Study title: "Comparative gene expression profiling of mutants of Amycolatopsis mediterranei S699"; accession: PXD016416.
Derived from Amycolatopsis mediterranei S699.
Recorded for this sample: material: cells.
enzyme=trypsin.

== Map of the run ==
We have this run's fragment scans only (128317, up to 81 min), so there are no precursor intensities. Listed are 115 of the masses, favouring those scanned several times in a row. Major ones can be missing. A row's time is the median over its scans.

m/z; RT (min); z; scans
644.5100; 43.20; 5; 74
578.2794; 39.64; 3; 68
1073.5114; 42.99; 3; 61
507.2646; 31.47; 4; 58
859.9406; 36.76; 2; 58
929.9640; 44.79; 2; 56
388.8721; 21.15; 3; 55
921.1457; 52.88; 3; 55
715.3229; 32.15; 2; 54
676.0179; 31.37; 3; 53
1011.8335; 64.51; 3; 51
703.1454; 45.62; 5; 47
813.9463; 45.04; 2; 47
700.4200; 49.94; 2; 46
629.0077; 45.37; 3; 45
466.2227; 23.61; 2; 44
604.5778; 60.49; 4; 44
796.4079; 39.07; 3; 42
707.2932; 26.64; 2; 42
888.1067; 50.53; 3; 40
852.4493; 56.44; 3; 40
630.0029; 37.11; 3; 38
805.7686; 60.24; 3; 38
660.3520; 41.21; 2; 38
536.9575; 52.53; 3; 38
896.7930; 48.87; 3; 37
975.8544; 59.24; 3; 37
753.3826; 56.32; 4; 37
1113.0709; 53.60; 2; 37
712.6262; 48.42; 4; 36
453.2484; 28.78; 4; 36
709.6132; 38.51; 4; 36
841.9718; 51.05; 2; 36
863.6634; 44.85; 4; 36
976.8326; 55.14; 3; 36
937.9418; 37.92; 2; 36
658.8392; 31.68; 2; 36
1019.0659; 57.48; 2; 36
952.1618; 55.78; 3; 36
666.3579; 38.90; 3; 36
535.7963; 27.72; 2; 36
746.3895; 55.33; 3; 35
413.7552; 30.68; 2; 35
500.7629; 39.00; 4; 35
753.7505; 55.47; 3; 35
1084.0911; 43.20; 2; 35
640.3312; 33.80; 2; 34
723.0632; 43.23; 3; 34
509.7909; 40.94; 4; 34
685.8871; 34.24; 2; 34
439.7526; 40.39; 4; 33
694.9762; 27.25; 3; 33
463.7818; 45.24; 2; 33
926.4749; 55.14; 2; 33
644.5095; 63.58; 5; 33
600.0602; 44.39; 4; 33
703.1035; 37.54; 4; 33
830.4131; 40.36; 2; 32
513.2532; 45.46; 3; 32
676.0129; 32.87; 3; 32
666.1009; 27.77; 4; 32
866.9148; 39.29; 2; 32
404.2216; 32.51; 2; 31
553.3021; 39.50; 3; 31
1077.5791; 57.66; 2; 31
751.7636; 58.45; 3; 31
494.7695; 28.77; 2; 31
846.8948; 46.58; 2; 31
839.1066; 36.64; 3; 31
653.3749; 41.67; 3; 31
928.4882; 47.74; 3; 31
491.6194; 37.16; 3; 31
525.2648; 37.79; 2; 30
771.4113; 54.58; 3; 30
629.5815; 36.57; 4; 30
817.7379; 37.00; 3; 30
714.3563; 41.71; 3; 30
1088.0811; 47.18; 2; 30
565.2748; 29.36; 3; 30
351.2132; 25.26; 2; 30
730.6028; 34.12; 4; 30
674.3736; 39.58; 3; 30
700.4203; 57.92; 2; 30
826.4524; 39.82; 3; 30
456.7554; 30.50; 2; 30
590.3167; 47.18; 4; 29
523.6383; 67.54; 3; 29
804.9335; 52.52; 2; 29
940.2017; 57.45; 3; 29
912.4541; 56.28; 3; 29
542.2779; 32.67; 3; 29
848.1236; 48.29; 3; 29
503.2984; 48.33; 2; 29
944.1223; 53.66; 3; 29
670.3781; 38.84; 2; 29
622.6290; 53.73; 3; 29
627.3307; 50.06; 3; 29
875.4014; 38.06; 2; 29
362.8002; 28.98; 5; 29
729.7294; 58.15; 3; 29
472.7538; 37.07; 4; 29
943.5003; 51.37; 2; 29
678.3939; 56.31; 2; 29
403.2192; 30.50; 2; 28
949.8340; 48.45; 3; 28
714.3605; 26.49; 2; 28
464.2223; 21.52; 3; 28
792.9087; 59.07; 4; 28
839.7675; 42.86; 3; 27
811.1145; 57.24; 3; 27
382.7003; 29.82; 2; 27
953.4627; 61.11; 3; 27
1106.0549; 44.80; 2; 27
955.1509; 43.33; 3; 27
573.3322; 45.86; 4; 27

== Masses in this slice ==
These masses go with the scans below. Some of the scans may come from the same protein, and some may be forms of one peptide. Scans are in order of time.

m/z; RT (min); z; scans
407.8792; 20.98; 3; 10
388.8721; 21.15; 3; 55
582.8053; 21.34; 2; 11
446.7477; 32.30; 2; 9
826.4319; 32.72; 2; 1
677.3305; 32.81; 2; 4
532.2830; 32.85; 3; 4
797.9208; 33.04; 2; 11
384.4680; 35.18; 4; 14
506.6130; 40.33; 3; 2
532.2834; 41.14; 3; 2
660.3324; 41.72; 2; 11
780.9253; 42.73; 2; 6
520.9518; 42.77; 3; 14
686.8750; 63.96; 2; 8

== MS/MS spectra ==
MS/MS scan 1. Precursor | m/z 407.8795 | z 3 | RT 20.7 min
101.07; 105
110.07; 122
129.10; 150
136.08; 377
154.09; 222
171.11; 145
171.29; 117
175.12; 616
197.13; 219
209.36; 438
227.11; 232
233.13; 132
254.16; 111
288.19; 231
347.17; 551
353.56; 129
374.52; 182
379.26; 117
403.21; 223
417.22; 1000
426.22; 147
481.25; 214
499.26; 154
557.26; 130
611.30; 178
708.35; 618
Best match: RPYPPGQH[Carbamidomethyl]GR (75%)
Source protein: Small ribosomal subunit protein uS4 (rpsD, A0A9R0NRC1), if the peptide is right
Annotation:
ion	m/z
b3	417.22
y6	708.35
y1	175.12
imm Y	136.08
y7(2+)	403.21
y5	611.30
y3	426.22
imm H	110.07
b2	254.16
imm Q	101.07

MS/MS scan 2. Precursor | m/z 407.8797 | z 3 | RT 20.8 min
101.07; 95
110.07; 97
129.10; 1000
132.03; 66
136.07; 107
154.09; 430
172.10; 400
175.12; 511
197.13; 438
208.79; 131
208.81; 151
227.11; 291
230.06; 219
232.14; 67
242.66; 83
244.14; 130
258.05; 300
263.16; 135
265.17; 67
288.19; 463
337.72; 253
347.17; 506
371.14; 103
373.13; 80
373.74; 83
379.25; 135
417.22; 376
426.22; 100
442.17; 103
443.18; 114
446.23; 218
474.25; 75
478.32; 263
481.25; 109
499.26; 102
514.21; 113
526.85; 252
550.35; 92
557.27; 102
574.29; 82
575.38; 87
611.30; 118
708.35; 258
Best match: RPYPPGQH[Carbamidomethyl]GR (90%)
Source protein: Small ribosomal subunit protein uS4 (rpsD, A0A9R0NRC1)
Annotation:
ion	m/z
y1	175.12
b3	417.22
y6	708.35
y5	611.30
imm Y	136.07
y3	426.22
imm H	110.07
imm Q	101.07
y2	232.14

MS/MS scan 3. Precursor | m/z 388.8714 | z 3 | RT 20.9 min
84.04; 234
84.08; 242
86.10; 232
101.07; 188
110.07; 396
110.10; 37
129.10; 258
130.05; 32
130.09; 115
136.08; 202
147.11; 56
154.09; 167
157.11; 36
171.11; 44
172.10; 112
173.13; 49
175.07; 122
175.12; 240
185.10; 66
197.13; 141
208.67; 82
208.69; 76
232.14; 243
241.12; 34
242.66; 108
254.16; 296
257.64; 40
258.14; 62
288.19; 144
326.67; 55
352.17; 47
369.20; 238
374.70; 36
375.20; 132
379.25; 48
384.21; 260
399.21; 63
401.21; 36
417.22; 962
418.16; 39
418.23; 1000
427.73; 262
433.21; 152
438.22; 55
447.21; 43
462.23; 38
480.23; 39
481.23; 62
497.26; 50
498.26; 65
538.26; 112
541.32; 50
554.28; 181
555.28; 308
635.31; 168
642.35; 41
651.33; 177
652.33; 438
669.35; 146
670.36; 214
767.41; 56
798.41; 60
Compared with scan 2, the neutral mass is about 57.02 Da lighter. Recurring here: scan 2's b3, y1 and y2. Moved by the same mass: scan 2's y3 to 369.20, y5 to 554.28, y6 to 651.33.
Best match: RPYPPGQHGR (99%)
Source protein: Small ribosomal subunit protein uS4 (rpsD, A0A9R0NRC1)
Annotation:
ion	m/z
b3	417.22
imm H	110.07
b2	254.16
y2	232.14
y1	175.12
y3	369.20
imm Q-NH3	84.04
imm Y	136.08
imm Q	101.07
y5	554.28
y6	651.33
y3(2+)	185.10
b3-H2O	399.21
y4	497.26
y3-NH3	352.17
b4(2+)	257.64
y4-NH3	480.23
y7(2+)	374.70
y1-H2O	157.11

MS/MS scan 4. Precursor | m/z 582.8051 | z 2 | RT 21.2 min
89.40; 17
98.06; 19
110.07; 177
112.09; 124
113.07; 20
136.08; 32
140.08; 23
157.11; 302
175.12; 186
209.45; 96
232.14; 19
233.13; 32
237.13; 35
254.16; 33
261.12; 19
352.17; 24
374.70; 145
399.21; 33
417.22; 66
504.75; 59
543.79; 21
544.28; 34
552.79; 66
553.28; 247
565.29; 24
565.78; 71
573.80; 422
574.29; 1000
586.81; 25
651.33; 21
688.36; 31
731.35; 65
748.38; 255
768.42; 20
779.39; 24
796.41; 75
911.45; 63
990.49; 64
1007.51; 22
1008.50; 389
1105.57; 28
The same neutral mass as scan 3, in a different charge state and at about the same time. The peaks in common include scan 3's b2, b3, y1, y2, y6 and y7(2+).
Best match: RPYPPGQHGR (99%)
Source protein: Small ribosomal subunit protein uS4 (rpsD, A0A9R0NRC1)
Annotation:
ion	m/z
parent-NH3(2+)	574.29
parent-H2O(2+)	573.80
y9	1008.50
y1-H2O	157.11
y7	748.38
y1	175.12
imm H	110.07
y7(2+)	374.70
imm R-NH3	112.09
b7	796.41
b3	417.22
y7-NH3	731.35
b9	990.49
y8	911.45
y9(2+)	504.75
b2-NH3	237.13
b3-H2O	399.21
b2	254.16
int. PY-CO	233.13
imm Y	136.08
y3-NH3	352.17
b7-NH3	779.39
y6	651.33
a7	768.42
y2	232.14
int. PY	261.12

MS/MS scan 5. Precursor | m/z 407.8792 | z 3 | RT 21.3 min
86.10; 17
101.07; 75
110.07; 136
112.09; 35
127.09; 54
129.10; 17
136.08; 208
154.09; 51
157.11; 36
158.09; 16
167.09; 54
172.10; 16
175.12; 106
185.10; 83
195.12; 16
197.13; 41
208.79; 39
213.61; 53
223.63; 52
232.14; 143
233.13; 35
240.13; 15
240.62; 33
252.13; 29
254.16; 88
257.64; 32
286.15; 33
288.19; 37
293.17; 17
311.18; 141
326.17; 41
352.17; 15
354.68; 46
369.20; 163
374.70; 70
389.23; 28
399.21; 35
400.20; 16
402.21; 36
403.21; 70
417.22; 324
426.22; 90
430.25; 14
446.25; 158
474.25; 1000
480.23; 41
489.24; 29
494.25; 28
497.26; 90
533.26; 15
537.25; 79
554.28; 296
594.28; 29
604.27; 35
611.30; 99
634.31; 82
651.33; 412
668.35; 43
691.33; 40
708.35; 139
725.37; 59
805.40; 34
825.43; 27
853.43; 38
Best match: no peptide assigned

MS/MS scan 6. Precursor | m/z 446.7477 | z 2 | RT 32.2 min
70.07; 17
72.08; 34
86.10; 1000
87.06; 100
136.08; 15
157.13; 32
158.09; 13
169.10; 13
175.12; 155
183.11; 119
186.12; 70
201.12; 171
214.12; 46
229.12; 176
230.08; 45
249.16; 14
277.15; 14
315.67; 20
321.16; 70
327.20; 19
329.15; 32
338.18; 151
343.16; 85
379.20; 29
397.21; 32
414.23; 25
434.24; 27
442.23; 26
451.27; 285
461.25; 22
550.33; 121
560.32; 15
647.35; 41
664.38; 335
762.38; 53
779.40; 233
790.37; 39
Best match: LDNVIYR (99%)
Source protein: Small ribosomal subunit protein uS4 (rpsD, A0A9R0NRC1)
Annotation:
ion	m/z
imm L/I	86.10
y5	664.38
y3	451.27
y6	779.40
b2	229.12
a2	201.12
y1	175.12
y2	338.18
y4	550.33
imm N	87.06
b3	343.16
y2-NH3	321.16
int. NV-CO	186.12
y6-NH3	762.38
int. NV	214.12
int. DN	230.08
y5-NH3	647.35
imm V	72.08
int. DNV	329.15
y3-NH3	434.24
b4	442.23
a4	414.23
int. NVI	327.20
imm Y	136.08
int. IY	277.15
int. IY-CO	249.16
y1-NH3	158.09

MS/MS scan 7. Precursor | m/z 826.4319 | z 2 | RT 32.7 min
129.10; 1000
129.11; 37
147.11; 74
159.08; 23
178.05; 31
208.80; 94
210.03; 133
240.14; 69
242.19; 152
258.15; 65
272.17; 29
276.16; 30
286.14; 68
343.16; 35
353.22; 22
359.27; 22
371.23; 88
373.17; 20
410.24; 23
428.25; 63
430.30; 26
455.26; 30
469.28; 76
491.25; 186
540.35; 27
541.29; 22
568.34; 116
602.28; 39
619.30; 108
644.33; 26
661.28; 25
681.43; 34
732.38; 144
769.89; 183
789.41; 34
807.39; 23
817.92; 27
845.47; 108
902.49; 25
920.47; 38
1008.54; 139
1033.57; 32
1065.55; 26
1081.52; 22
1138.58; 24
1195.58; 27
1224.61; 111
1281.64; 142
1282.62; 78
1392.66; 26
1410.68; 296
Best match: IKESE[Carbamidomethyl]YLLQSQEK (70%)
Source protein: Small ribosomal subunit protein uS4 (rpsD, A0A9R0NRC1), if the peptide is right
Annotation:
ion	m/z
y1-H2O	129.10
y11	1410.68
y4	491.25
y12(2+)	769.89
b2	242.19
y6	732.38
y10	1281.64
y8	1008.54
y5	619.30
y7	845.47
b3	371.23
y1	147.11
y2-H2O	258.15
y5-NH3	602.28
b7	920.47
y2	276.16
parent-NH3(2+)	817.92
y11-H2O	1392.66
b5	644.33
b6	807.39
b3-H2O	353.22

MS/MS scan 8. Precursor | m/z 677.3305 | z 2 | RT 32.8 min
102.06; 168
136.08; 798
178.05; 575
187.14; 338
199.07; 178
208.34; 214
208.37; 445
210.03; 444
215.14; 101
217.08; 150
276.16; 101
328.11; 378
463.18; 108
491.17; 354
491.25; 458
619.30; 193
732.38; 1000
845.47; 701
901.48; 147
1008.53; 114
Best match: ESEYLLQSQEK (99%)
Source protein: Small ribosomal subunit protein uS4 (rpsD, A0A9R0NRC1)
Annotation:
ion	m/z
y6	732.38
imm Y	136.08
y7	845.47
y4	491.25
b3-H2O	328.11
b4-H2O	491.17
y5	619.30
b2-H2O	199.07
a1	102.06
b2	217.08
y8	1008.53
y2	276.16

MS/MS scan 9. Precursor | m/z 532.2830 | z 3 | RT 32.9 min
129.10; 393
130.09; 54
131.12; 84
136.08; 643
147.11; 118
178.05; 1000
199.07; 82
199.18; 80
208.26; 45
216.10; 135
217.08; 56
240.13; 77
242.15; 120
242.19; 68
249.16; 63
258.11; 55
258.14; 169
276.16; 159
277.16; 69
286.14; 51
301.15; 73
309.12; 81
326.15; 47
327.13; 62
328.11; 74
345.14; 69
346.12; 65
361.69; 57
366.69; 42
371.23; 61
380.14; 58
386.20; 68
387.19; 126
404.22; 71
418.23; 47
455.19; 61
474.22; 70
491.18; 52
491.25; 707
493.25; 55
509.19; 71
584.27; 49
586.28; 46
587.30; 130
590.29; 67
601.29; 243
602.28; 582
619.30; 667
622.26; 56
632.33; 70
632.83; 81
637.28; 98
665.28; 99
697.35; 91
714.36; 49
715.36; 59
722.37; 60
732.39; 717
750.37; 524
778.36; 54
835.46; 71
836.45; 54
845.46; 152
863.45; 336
Compared with scan 8, the neutral mass is about 241.18 Da heavier. The peaks in common include that scan's y2, y4, y5, y6 and y7.
Best match: IKESEYLLQSQEK (99%)
Source protein: Small ribosomal subunit protein uS4 (rpsD, A0A9R0NRC1)
Annotation:
ion	m/z
y6	732.39
y4	491.25
y5	619.30
imm Y	136.08
y5-NH3	602.28
b6	750.37
y1-H2O	129.10
b7	863.45
y5-H2O	601.29
y2-H2O	258.14
y2	276.16
y7	845.46
int. QS	216.10
b5	587.30
y3-NH3	387.19
int. LQ	242.15
y1	147.11
int. ES-H2O	199.07
int. ESE-H2O	328.11
y5-H2O(2+)	301.15
y3	404.22
int. ESEY	509.19
y4-NH3	474.22
int. YL	277.16
int. SQE	345.14
b2	242.19
y3-H2O	386.20
int. ESE	346.12
int. YL-CO	249.16
int. SQE-H2O	327.13
b3	371.23
a6	722.37
y6-NH3	715.36
int. SEY	380.14
int. ES	217.08
int. QE	258.11
y1-NH3	130.09
y6(2+)	366.69

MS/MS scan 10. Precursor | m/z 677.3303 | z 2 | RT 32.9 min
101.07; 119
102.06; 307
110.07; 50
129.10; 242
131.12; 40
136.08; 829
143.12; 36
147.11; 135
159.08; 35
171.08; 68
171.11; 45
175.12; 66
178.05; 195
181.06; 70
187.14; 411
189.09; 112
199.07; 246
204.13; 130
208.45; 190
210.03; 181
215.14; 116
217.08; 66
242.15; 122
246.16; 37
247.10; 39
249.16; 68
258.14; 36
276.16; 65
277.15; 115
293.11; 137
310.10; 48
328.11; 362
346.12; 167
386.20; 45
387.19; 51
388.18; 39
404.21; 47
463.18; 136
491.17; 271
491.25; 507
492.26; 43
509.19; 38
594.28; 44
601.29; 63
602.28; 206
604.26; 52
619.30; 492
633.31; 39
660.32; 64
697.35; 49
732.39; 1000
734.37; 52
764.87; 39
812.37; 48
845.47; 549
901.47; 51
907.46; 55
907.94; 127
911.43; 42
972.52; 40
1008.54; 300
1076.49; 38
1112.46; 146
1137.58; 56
Same precursor as scan 8 and at about the same time. Recurring here: that scan's b2, y2, y4, y5, y6, y7 and y8.
Best match: ESEYLLQSQEK (99%)
Source protein: Small ribosomal subunit protein uS4 (rpsD, A0A9R0NRC1)
Annotation:
ion	m/z
y6	732.39
imm Y	136.08
y7	845.47
y4	491.25
y5	619.30
b3-H2O	328.11
a1	102.06
y8	1008.54
b4-H2O	491.17
b2-H2O	199.07
y1-H2O	129.10
y5-NH3	602.28
b3	346.12
int. EY	293.11
y1	147.11
int. LQ	242.15
imm Q	101.07
int. YL	277.15
a2	189.09
int. YL-CO	249.16
b2	217.08
y2	276.16
y5-H2O	601.29
y9	1137.58
b5-H2O	604.26
y3-NH3	387.19
y3	404.21
y3-H2O	386.20
b4	509.19
y2-H2O	258.14

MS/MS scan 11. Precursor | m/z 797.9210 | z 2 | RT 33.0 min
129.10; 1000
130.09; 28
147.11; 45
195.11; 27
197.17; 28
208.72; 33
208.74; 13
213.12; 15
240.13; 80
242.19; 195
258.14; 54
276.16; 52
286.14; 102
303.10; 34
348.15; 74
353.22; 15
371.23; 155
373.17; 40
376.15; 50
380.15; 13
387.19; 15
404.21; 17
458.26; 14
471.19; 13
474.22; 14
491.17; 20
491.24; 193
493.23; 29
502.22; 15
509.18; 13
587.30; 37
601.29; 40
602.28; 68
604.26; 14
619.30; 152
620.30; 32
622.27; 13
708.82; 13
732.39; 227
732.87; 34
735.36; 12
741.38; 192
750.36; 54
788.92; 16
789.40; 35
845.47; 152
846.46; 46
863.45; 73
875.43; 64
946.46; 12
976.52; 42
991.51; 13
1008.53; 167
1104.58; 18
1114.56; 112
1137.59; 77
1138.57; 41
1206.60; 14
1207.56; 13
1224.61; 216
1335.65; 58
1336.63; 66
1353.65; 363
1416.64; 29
Same neutral mass as scan 9, at another charge and at about the same time. Recurring here: that scan's b7, y1, y2, y3, y4, y5, y6 and y7.
Best match: IKESEYLLQSQEK (99%)
Source protein: Small ribosomal subunit protein uS4 (rpsD, A0A9R0NRC1)
Annotation:
ion	m/z
y1-H2O	129.10
y11	1353.65
y6	732.39
y10	1224.61
b2	242.19
y4	491.24
y12(2+)	741.38
y8	1008.53
b3	371.23
y5	619.30
y7	845.47
b7	863.45
y5-NH3	602.28
y11-NH3	1336.63
y11-H2O	1335.65
y2-H2O	258.14
b6	750.36
y2	276.16
y1	147.11
b8	976.52
y5-H2O	601.29
b5	587.30
parent-NH3(2+)	789.40
y12-NH3(2+)	732.87
int. SEYL	493.23
y1-NH3	130.09
b9	1104.58
y3	404.21
parent-H2O(2+)	788.92
y3-NH3	387.19
b3-H2O	353.22
y4-NH3	474.22
b4	458.26
y10-H2O	1206.60
int. ESEY	509.18
y8-NH3	991.51
int. SEY	380.15

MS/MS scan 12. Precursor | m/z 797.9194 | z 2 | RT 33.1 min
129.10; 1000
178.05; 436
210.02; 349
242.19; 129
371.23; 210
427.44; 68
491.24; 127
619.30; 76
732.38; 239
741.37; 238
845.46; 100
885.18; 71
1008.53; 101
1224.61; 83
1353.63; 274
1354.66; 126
Same neutral mass as scan 9, in a different charge state and at about the same time. The peaks in common include that scan's b2, b3, y4, y5, y6 and y7.
Best match: IKESEYLLQSQEK (99%)
Source protein: Small ribosomal subunit protein uS4 (rpsD, A0A9R0NRC1)
Annotation:
ion	m/z
y1-H2O	129.10
y11	1353.63
y6	732.38
y12(2+)	741.37
b3	371.23
b2	242.19
y4	491.24
y8	1008.53
y7	845.46
y10	1224.61
y5	619.30

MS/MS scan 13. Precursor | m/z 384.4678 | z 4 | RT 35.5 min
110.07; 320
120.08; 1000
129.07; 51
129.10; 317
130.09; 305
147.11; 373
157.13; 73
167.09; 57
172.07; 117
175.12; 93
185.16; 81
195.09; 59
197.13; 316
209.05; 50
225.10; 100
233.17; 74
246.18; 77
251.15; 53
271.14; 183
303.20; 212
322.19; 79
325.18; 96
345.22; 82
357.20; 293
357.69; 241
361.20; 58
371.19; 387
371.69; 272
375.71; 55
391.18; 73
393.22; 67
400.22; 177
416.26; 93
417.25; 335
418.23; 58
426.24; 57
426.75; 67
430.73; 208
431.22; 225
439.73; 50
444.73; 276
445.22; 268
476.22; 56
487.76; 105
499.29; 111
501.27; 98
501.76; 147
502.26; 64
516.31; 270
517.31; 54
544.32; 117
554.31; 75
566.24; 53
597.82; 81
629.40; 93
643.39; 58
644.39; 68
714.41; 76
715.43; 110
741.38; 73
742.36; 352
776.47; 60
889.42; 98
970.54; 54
Best match: QLVSHGHFLVNGVK (99%)
Source protein: Small ribosomal subunit protein uS4 (rpsD, A0A9R0NRC1)
Annotation:
ion	m/z
imm F	120.08
b7-H2O(2+)	371.19
y1	147.11
b7-NH3	742.36
y4	417.25
imm H	110.07
y1-H2O	129.10
y1-NH3	130.09
b8-H2O(2+)	444.73
b7-NH3(2+)	371.69
y5	516.31
b8-NH3(2+)	445.22
y3	303.20
int. VNG	271.14
y4-NH3	400.22
b9-NH3(2+)	501.76
int. NG	172.07
y5-NH3	499.29
int. SH	225.10
b9-H2O(2+)	501.27
b8-NH3	889.42
y6	629.40
y11(2+)	597.82
y2	246.18
y10(2+)	554.31
b7-H2O	741.38
y7	776.47
int. HG	195.09
int. HG-CO	167.09
y9	970.54

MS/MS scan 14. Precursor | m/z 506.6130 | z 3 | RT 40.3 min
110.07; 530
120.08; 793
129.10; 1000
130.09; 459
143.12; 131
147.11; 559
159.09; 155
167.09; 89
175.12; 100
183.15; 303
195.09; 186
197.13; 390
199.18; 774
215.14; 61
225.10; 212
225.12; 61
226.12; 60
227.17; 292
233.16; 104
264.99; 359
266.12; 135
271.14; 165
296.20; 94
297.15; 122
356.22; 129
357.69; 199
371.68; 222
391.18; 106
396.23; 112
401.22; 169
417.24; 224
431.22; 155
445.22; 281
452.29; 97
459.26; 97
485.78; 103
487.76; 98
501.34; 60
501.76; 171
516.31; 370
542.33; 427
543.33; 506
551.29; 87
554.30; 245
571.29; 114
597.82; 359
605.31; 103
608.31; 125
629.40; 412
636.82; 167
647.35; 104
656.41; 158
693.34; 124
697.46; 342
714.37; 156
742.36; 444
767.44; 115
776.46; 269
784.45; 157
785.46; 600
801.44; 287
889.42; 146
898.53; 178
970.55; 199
Compared with scan 13, the neutral mass is about 17.02 Da lighter. The peaks in common include that scan's y1, y4, y5, y6, y7, y9, y10(2+) and y11(2+).
Best match: [Gln->pyro-Glu]-QLVSHGHFLVNGVK (99%)
Source protein: Small ribosomal subunit protein uS4 (rpsD, A0A9R0NRC1)
Annotation:
ion	m/z
y1-H2O	129.10
imm F	120.08
y1	147.11
imm H	110.07
y1-NH3	130.09
b7	742.36
y6	629.40
a2	197.13
y5	516.31
y11(2+)	597.82
b8(2+)	445.22
y7	776.46
y10(2+)	554.30
y4	417.24
b7(2+)	371.68
int. SH	225.10
y9	970.55
int. HG	195.09
b9(2+)	501.76
b12(2+)	636.82
int. VNG	271.14
a7	714.37
b8	889.42
b11(2+)	608.31
y12(2+)	647.35
b6	605.31
y9(2+)	485.78
a3	296.20
int. HG-CO	167.09
b10(2+)	551.29
b2	225.12

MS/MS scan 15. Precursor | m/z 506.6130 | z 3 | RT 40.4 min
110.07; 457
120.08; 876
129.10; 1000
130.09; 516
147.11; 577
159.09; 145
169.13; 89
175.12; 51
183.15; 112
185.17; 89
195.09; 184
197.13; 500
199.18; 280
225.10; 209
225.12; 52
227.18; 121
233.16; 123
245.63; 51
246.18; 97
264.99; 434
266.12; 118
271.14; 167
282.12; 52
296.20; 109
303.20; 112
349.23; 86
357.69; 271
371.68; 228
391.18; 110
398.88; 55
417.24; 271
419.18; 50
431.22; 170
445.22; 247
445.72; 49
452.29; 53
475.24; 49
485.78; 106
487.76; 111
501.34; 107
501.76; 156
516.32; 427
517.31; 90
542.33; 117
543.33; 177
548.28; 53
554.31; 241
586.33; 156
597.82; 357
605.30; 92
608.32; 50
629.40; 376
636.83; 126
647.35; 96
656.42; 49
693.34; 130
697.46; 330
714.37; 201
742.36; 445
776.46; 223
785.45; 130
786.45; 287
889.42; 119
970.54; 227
Same precursor as scan 14 and at about the same time. The peaks in common include that scan's y5, y6, y7, y9, y9(2+), y10(2+), y11(2+) and y12(2+).
Best match: [Gln->pyro-Glu]-QLVSHGHFLVNGVK (99%)
Source protein: Small ribosomal subunit protein uS4 (rpsD, A0A9R0NRC1)
Annotation:
ion	m/z
y1-H2O	129.10
imm F	120.08
y1	147.11
y1-NH3	130.09
a2	197.13
imm H	110.07
b7	742.36
y5	516.32
y6	629.40
y11(2+)	597.82
y4	417.24
b8(2+)	445.22
y10(2+)	554.31
b7(2+)	371.68
y9	970.54
y7	776.46
int. SH	225.10
a7	714.37
int. HG	195.09
int. VNG	271.14
b9(2+)	501.76
b12(2+)	636.83
b8	889.42
y3	303.20
a3	296.20
y9(2+)	485.78
y2	246.18
y12(2+)	647.35
b6	605.30
y11(3+)	398.88
b5	548.28
int. SHG	282.12
b2	225.12
b11(2+)	608.32
int. SHGH	419.18

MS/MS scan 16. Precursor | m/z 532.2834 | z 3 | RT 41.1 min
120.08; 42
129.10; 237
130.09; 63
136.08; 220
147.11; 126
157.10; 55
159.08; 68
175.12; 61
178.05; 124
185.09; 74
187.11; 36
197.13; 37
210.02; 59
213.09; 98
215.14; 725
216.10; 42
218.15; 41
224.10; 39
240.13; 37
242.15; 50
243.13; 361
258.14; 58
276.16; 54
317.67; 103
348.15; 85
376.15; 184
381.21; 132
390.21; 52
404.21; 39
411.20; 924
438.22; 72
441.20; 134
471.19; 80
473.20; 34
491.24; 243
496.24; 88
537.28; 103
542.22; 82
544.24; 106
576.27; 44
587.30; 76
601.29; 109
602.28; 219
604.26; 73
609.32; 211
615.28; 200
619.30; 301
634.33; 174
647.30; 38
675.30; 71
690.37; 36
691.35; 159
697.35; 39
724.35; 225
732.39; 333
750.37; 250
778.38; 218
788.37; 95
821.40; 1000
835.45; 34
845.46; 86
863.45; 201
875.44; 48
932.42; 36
Same neutral mass as scan 11, at another charge, but 8 min later. The peaks in common include that scan's b6, b7, y1, y2, y3, y4, y5 and y6.
Best match: IKESEYLLQSQEK (98%)
Source protein: Small ribosomal subunit protein uS4 (rpsD, A0A9R0NRC1)
Annotation:
ion	m/z
y6	732.39
y5	619.30
b6	750.37
y4	491.24
y1-H2O	129.10
imm Y	136.08
y5-NH3	602.28
b7	863.45
y1	147.11
y5-H2O	601.29
b5	587.30
y1-NH3	130.09
y2-H2O	258.14
y2	276.16
y3	404.21
a7	835.45
Apparently also in the isolation window: LEPDLDYAK (2+), giving y2 218.15, b2 243.13, y3 381.21, y4 496.24, y5 609.32, y6 724.35, y7 821.40

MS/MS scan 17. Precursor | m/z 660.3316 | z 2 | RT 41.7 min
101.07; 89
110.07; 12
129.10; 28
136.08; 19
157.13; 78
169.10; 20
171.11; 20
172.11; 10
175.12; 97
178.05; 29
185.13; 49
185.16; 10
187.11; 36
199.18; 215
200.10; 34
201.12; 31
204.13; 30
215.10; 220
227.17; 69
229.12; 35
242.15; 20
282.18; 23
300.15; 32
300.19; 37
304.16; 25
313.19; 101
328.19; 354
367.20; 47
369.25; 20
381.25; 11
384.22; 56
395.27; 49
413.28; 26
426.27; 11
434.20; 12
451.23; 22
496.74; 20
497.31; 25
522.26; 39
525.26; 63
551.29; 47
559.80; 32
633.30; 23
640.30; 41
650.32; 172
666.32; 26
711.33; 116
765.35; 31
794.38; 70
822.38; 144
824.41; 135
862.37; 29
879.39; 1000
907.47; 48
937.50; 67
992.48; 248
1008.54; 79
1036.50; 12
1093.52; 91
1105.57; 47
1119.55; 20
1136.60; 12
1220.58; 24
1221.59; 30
Best match: VDLIGGDQAFER (99%)
Source protein: Small ribosomal subunit protein uS4 (rpsD, A0A9R0NRC1)
Annotation:
ion	m/z
y8	879.39
b3	328.19
y9	992.48
b2	215.10
int. LI-CO	199.18
y5	650.32
y7	822.38
y1	175.12
imm Q	101.07
int. LI	227.17
y10	1105.57
y4	522.26
a3	300.19
a2	187.11
int. DL	229.12
int. QA	200.10
y6	765.35
int. DL-CO	201.12
y11 isotope	1221.59
y8-NH3	862.37
y2	304.16
y11	1220.58
y5-NH3	633.30
y3	451.23
y9(2+)	496.74
int. IG	171.11
y3-NH3	434.20
int. QA-CO	172.11

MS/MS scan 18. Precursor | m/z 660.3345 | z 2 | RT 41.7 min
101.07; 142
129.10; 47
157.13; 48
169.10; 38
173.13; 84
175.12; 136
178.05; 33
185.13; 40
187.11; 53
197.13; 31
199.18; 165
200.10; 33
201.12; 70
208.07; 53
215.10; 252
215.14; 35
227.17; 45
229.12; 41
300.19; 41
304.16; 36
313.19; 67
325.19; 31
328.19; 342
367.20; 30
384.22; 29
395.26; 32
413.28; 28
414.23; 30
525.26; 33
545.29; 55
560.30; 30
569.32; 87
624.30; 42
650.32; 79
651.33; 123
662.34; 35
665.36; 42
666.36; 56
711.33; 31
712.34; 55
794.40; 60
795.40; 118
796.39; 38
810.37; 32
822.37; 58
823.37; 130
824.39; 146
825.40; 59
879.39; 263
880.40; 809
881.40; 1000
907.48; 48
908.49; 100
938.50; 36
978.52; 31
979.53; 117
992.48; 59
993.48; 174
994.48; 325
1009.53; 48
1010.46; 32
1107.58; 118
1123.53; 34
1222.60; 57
The same precursor as scan 17 and at about the same time. Shared peaks include that scan's b2, b3, y1, y2, y5, y7, y8 and y9.
Best match: VDLIGGDQAFER (99%)
Source protein: Small ribosomal subunit protein uS4 (rpsD, A0A9R0NRC1)
Annotation:
ion	m/z
b3	328.19
y8	879.39
b2	215.10
imm Q	101.07
y1	175.12
parent-H2O(2+)	651.33
y5	650.32
y9	992.48
y7	822.37
a2	187.11
a3	300.19
y2	304.16

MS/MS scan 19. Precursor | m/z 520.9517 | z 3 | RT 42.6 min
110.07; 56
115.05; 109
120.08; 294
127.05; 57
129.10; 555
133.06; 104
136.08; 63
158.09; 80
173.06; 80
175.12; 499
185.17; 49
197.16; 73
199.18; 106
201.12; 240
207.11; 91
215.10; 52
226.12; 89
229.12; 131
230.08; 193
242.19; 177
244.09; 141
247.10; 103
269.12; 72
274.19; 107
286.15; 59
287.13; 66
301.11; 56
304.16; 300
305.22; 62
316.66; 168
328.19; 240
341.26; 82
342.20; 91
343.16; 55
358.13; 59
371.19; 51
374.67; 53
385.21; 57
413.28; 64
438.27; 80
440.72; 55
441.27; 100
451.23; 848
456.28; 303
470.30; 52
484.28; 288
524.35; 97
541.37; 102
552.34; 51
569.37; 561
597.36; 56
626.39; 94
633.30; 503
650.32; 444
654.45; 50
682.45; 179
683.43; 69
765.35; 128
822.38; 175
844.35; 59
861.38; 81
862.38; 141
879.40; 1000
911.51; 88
Compared with scan 18, this peptide measures about 241.18 Da heavier. Shared peaks include that scan's y1, y2, y5, y7 and y8. Shifted by that mass: that scan's b2 to 456.28 (b4 here), b3 to 569.37 (b5 here).
Best match: LKVDLIGGDQAFER (98%)
Source protein: Small ribosomal subunit protein uS4 (rpsD, A0A9R0NRC1)
Annotation:
ion	m/z
y8	879.40
y3	451.23
b5	569.37
y5-NH3	633.30
y1	175.12
y5	650.32
b4	456.28
y2	304.16
imm F	120.08
int. VDL	328.19
int. DL-CO	201.12
int. GGD	230.08
b6	682.45
b2	242.19
y7	822.38
y5-H2O(2+)	316.66
int. DQ	244.09
int. DL	229.12
y6	765.35
int. GG	115.05
a5	541.37
int. VDLI	441.27
int. DLI	342.20
y3(2+)	226.12
b9	911.51
b3	341.26
y8-H2O	861.38
y1-NH3	158.09
int. GD	173.06
b4-H2O	438.27
y2-NH3	287.13
int. GGDQ	358.13
y2-H2O	286.15
int. GDQ	301.11
int. IGGD	343.16
y6-NH3(2+)	374.67
int. VD	215.10
b5-NH3	552.34
a6	654.45

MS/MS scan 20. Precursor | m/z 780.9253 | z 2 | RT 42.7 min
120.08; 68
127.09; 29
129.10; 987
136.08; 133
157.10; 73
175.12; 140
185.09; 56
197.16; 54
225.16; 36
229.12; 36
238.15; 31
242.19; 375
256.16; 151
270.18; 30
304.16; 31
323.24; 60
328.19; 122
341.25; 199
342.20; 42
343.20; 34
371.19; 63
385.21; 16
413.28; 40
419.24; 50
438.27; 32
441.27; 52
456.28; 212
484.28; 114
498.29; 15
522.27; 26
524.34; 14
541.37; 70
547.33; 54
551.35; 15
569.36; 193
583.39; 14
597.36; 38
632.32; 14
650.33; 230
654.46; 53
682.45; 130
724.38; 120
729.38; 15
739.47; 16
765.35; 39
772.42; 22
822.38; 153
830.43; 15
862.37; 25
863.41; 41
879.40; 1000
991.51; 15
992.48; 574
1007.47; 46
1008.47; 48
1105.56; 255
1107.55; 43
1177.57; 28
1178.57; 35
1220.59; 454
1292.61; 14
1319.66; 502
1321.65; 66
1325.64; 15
The same neutral mass as scan 19, at another charge and at about the same time. Recurring here: that scan's b5, b6, y1, y2, y5, y6, y7 and y8.
Best match: LKVDLIGGDQAFER (99%)
Source protein: Small ribosomal subunit protein uS4 (rpsD, A0A9R0NRC1)
Annotation:
ion	m/z
y8	879.40
y9	992.48
y12	1319.66
y11	1220.59
b2	242.19
y10	1105.56
y5	650.33
b4	456.28
b3	341.25
b5	569.36
y7	822.38
y1	175.12
b6	682.45
int. VDL	328.19
y13(2+)	724.38
a5	541.37
imm F	120.08
b3-H2O	323.24
a6	654.46
int. VDLI	441.27
int. DLI	342.20
y6	765.35
b2-NH3	225.16
int. DL	229.12
int. KVD	343.20
b4-H2O	438.27
y2	304.16
y4	522.27
y8-NH3	862.37
b7	739.47
b5-H2O	551.35
y5-H2O	632.32

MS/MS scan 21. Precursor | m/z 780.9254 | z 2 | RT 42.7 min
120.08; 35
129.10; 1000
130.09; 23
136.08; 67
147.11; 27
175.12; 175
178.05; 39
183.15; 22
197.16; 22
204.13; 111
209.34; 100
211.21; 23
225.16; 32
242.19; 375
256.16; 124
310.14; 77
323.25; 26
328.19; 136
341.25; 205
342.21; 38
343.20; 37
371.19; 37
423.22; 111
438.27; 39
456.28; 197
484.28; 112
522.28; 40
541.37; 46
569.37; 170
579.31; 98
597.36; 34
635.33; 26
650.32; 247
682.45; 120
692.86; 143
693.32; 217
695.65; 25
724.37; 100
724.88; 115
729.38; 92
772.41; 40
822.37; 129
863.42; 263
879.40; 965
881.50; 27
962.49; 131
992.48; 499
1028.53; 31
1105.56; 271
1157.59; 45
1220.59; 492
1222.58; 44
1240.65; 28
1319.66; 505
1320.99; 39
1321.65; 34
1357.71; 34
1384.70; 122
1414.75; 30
Same precursor as scan 20 and at about the same time. Shared peaks include scan 20's y5, y7, y8, y9, y10, y11, y12 and y13(2+).
Best match: LKVDLIGGDQAFER (99%)
Source protein: Small ribosomal subunit protein uS4 (rpsD, A0A9R0NRC1)
Annotation:
ion	m/z
y8	879.40
y12	1319.66
y9	992.48
y11	1220.59
b2	242.19
y10	1105.56
y5	650.32
b3	341.25
b4	456.28
y1	175.12
b5	569.37
int. VDL	328.19
y7	822.37
b6	682.45
y13(2+) isotope	724.88
y13(2+)	724.37
a5	541.37
parent-NH3(2+)	772.41
b4-H2O	438.27
int. KVD	343.20
imm F	120.08
b2-NH3	225.16
b12-NH3	1240.65
b3-H2O	323.25

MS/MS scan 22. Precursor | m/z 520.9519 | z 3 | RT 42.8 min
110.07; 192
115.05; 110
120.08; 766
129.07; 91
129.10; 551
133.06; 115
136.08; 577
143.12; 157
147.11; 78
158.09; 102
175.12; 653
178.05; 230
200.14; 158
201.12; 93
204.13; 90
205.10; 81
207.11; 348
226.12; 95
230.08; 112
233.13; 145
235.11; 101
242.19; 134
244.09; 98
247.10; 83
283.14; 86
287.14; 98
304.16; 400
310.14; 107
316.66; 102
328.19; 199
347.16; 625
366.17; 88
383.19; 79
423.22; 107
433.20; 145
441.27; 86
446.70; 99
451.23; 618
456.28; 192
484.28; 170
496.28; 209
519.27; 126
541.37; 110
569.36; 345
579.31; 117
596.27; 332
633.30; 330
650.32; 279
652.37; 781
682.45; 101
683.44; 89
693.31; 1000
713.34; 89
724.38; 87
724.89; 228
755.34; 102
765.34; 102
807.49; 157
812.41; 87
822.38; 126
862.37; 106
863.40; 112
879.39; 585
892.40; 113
The same precursor as scan 19 and at about the same time. The peaks in common include scan 19's y1, y2, y3, y3(2+), y5, y6, y7 and y8.
Best match: LKVDLIGGDQAFER (99%)
Source protein: Small ribosomal subunit protein uS4 (rpsD, A0A9R0NRC1)
Annotation:
ion	m/z
imm F	120.08
y1	175.12
y3	451.23
y8	879.39
y2	304.16
b5	569.36
y5-NH3	633.30
y5	650.32
int. VDL	328.19
b4	456.28
b2	242.19
y7	822.38
int. GGD	230.08
a5	541.37
y8-NH3	862.37
y6	765.34
y5-H2O(2+)	316.66
y1-NH3	158.09
b6	682.45
y2-NH3	287.14
y3(2+)	226.12
y13(2+)	724.38
int. VDLI	441.27

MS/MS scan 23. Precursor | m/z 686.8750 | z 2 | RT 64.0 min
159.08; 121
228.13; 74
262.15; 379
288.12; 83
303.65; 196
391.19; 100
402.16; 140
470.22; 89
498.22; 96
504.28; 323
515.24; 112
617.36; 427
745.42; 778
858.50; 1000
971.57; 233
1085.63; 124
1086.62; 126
Best match: TGENLLQILESR (99%)
Source protein: Small ribosomal subunit protein uS4 (rpsD, A0A9R0NRC1)
Annotation:
ion	m/z
y7	858.50
y6	745.42
y5	617.36
y2	262.15
y4	504.28
y8	971.57
b4	402.16
y9 isotope	1086.62
y9	1085.63
b2	159.08
b5	515.24
y3	391.19
b5-NH3	498.22
b3	288.12
int. NL	228.13

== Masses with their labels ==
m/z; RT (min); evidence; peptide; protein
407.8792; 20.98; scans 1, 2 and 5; RPYPPGQH[Carbamidomethyl]GR; rpsD
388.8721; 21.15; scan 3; RPYPPGQHGR; rpsD
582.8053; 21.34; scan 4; RPYPPGQHGR; rpsD
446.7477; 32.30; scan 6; LDNVIYR; rpsD
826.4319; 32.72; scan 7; IKESE[Carbamidomethyl]YLLQSQEK (uncertain); rpsD, if the peptide is right
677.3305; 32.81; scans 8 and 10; ESEYLLQSQEK; rpsD
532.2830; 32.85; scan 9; IKESEYLLQSQEK; rpsD
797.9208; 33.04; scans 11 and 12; IKESEYLLQSQEK; rpsD
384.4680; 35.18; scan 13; QLVSHGHFLVNGVK; rpsD
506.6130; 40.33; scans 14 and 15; [Gln->pyro-Glu]-QLVSHGHFLVNGVK; rpsD
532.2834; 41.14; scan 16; IKESEYLLQSQEK; rpsD
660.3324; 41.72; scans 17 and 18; VDLIGGDQAFER; rpsD
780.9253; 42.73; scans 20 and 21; LKVDLIGGDQAFER; rpsD
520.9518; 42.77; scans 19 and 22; LKVDLIGGDQAFER; rpsD
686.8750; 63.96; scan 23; TGENLLQILESR; rpsD

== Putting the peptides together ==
- Scans 2, 3, 4, 6, 8, 9, 10, 11, 12, 13, 14, 15, 16, 17, 18, 19, 20, 21, 22 and 23: 8 peptides of Small ribosomal subunit protein uS4 (rpsD, A0A9R0NRC1). These scans cover residues 15-38, 41-53, 81-99 and 111-124 of its 201 residues. Scans 1 and 7 may belong here too.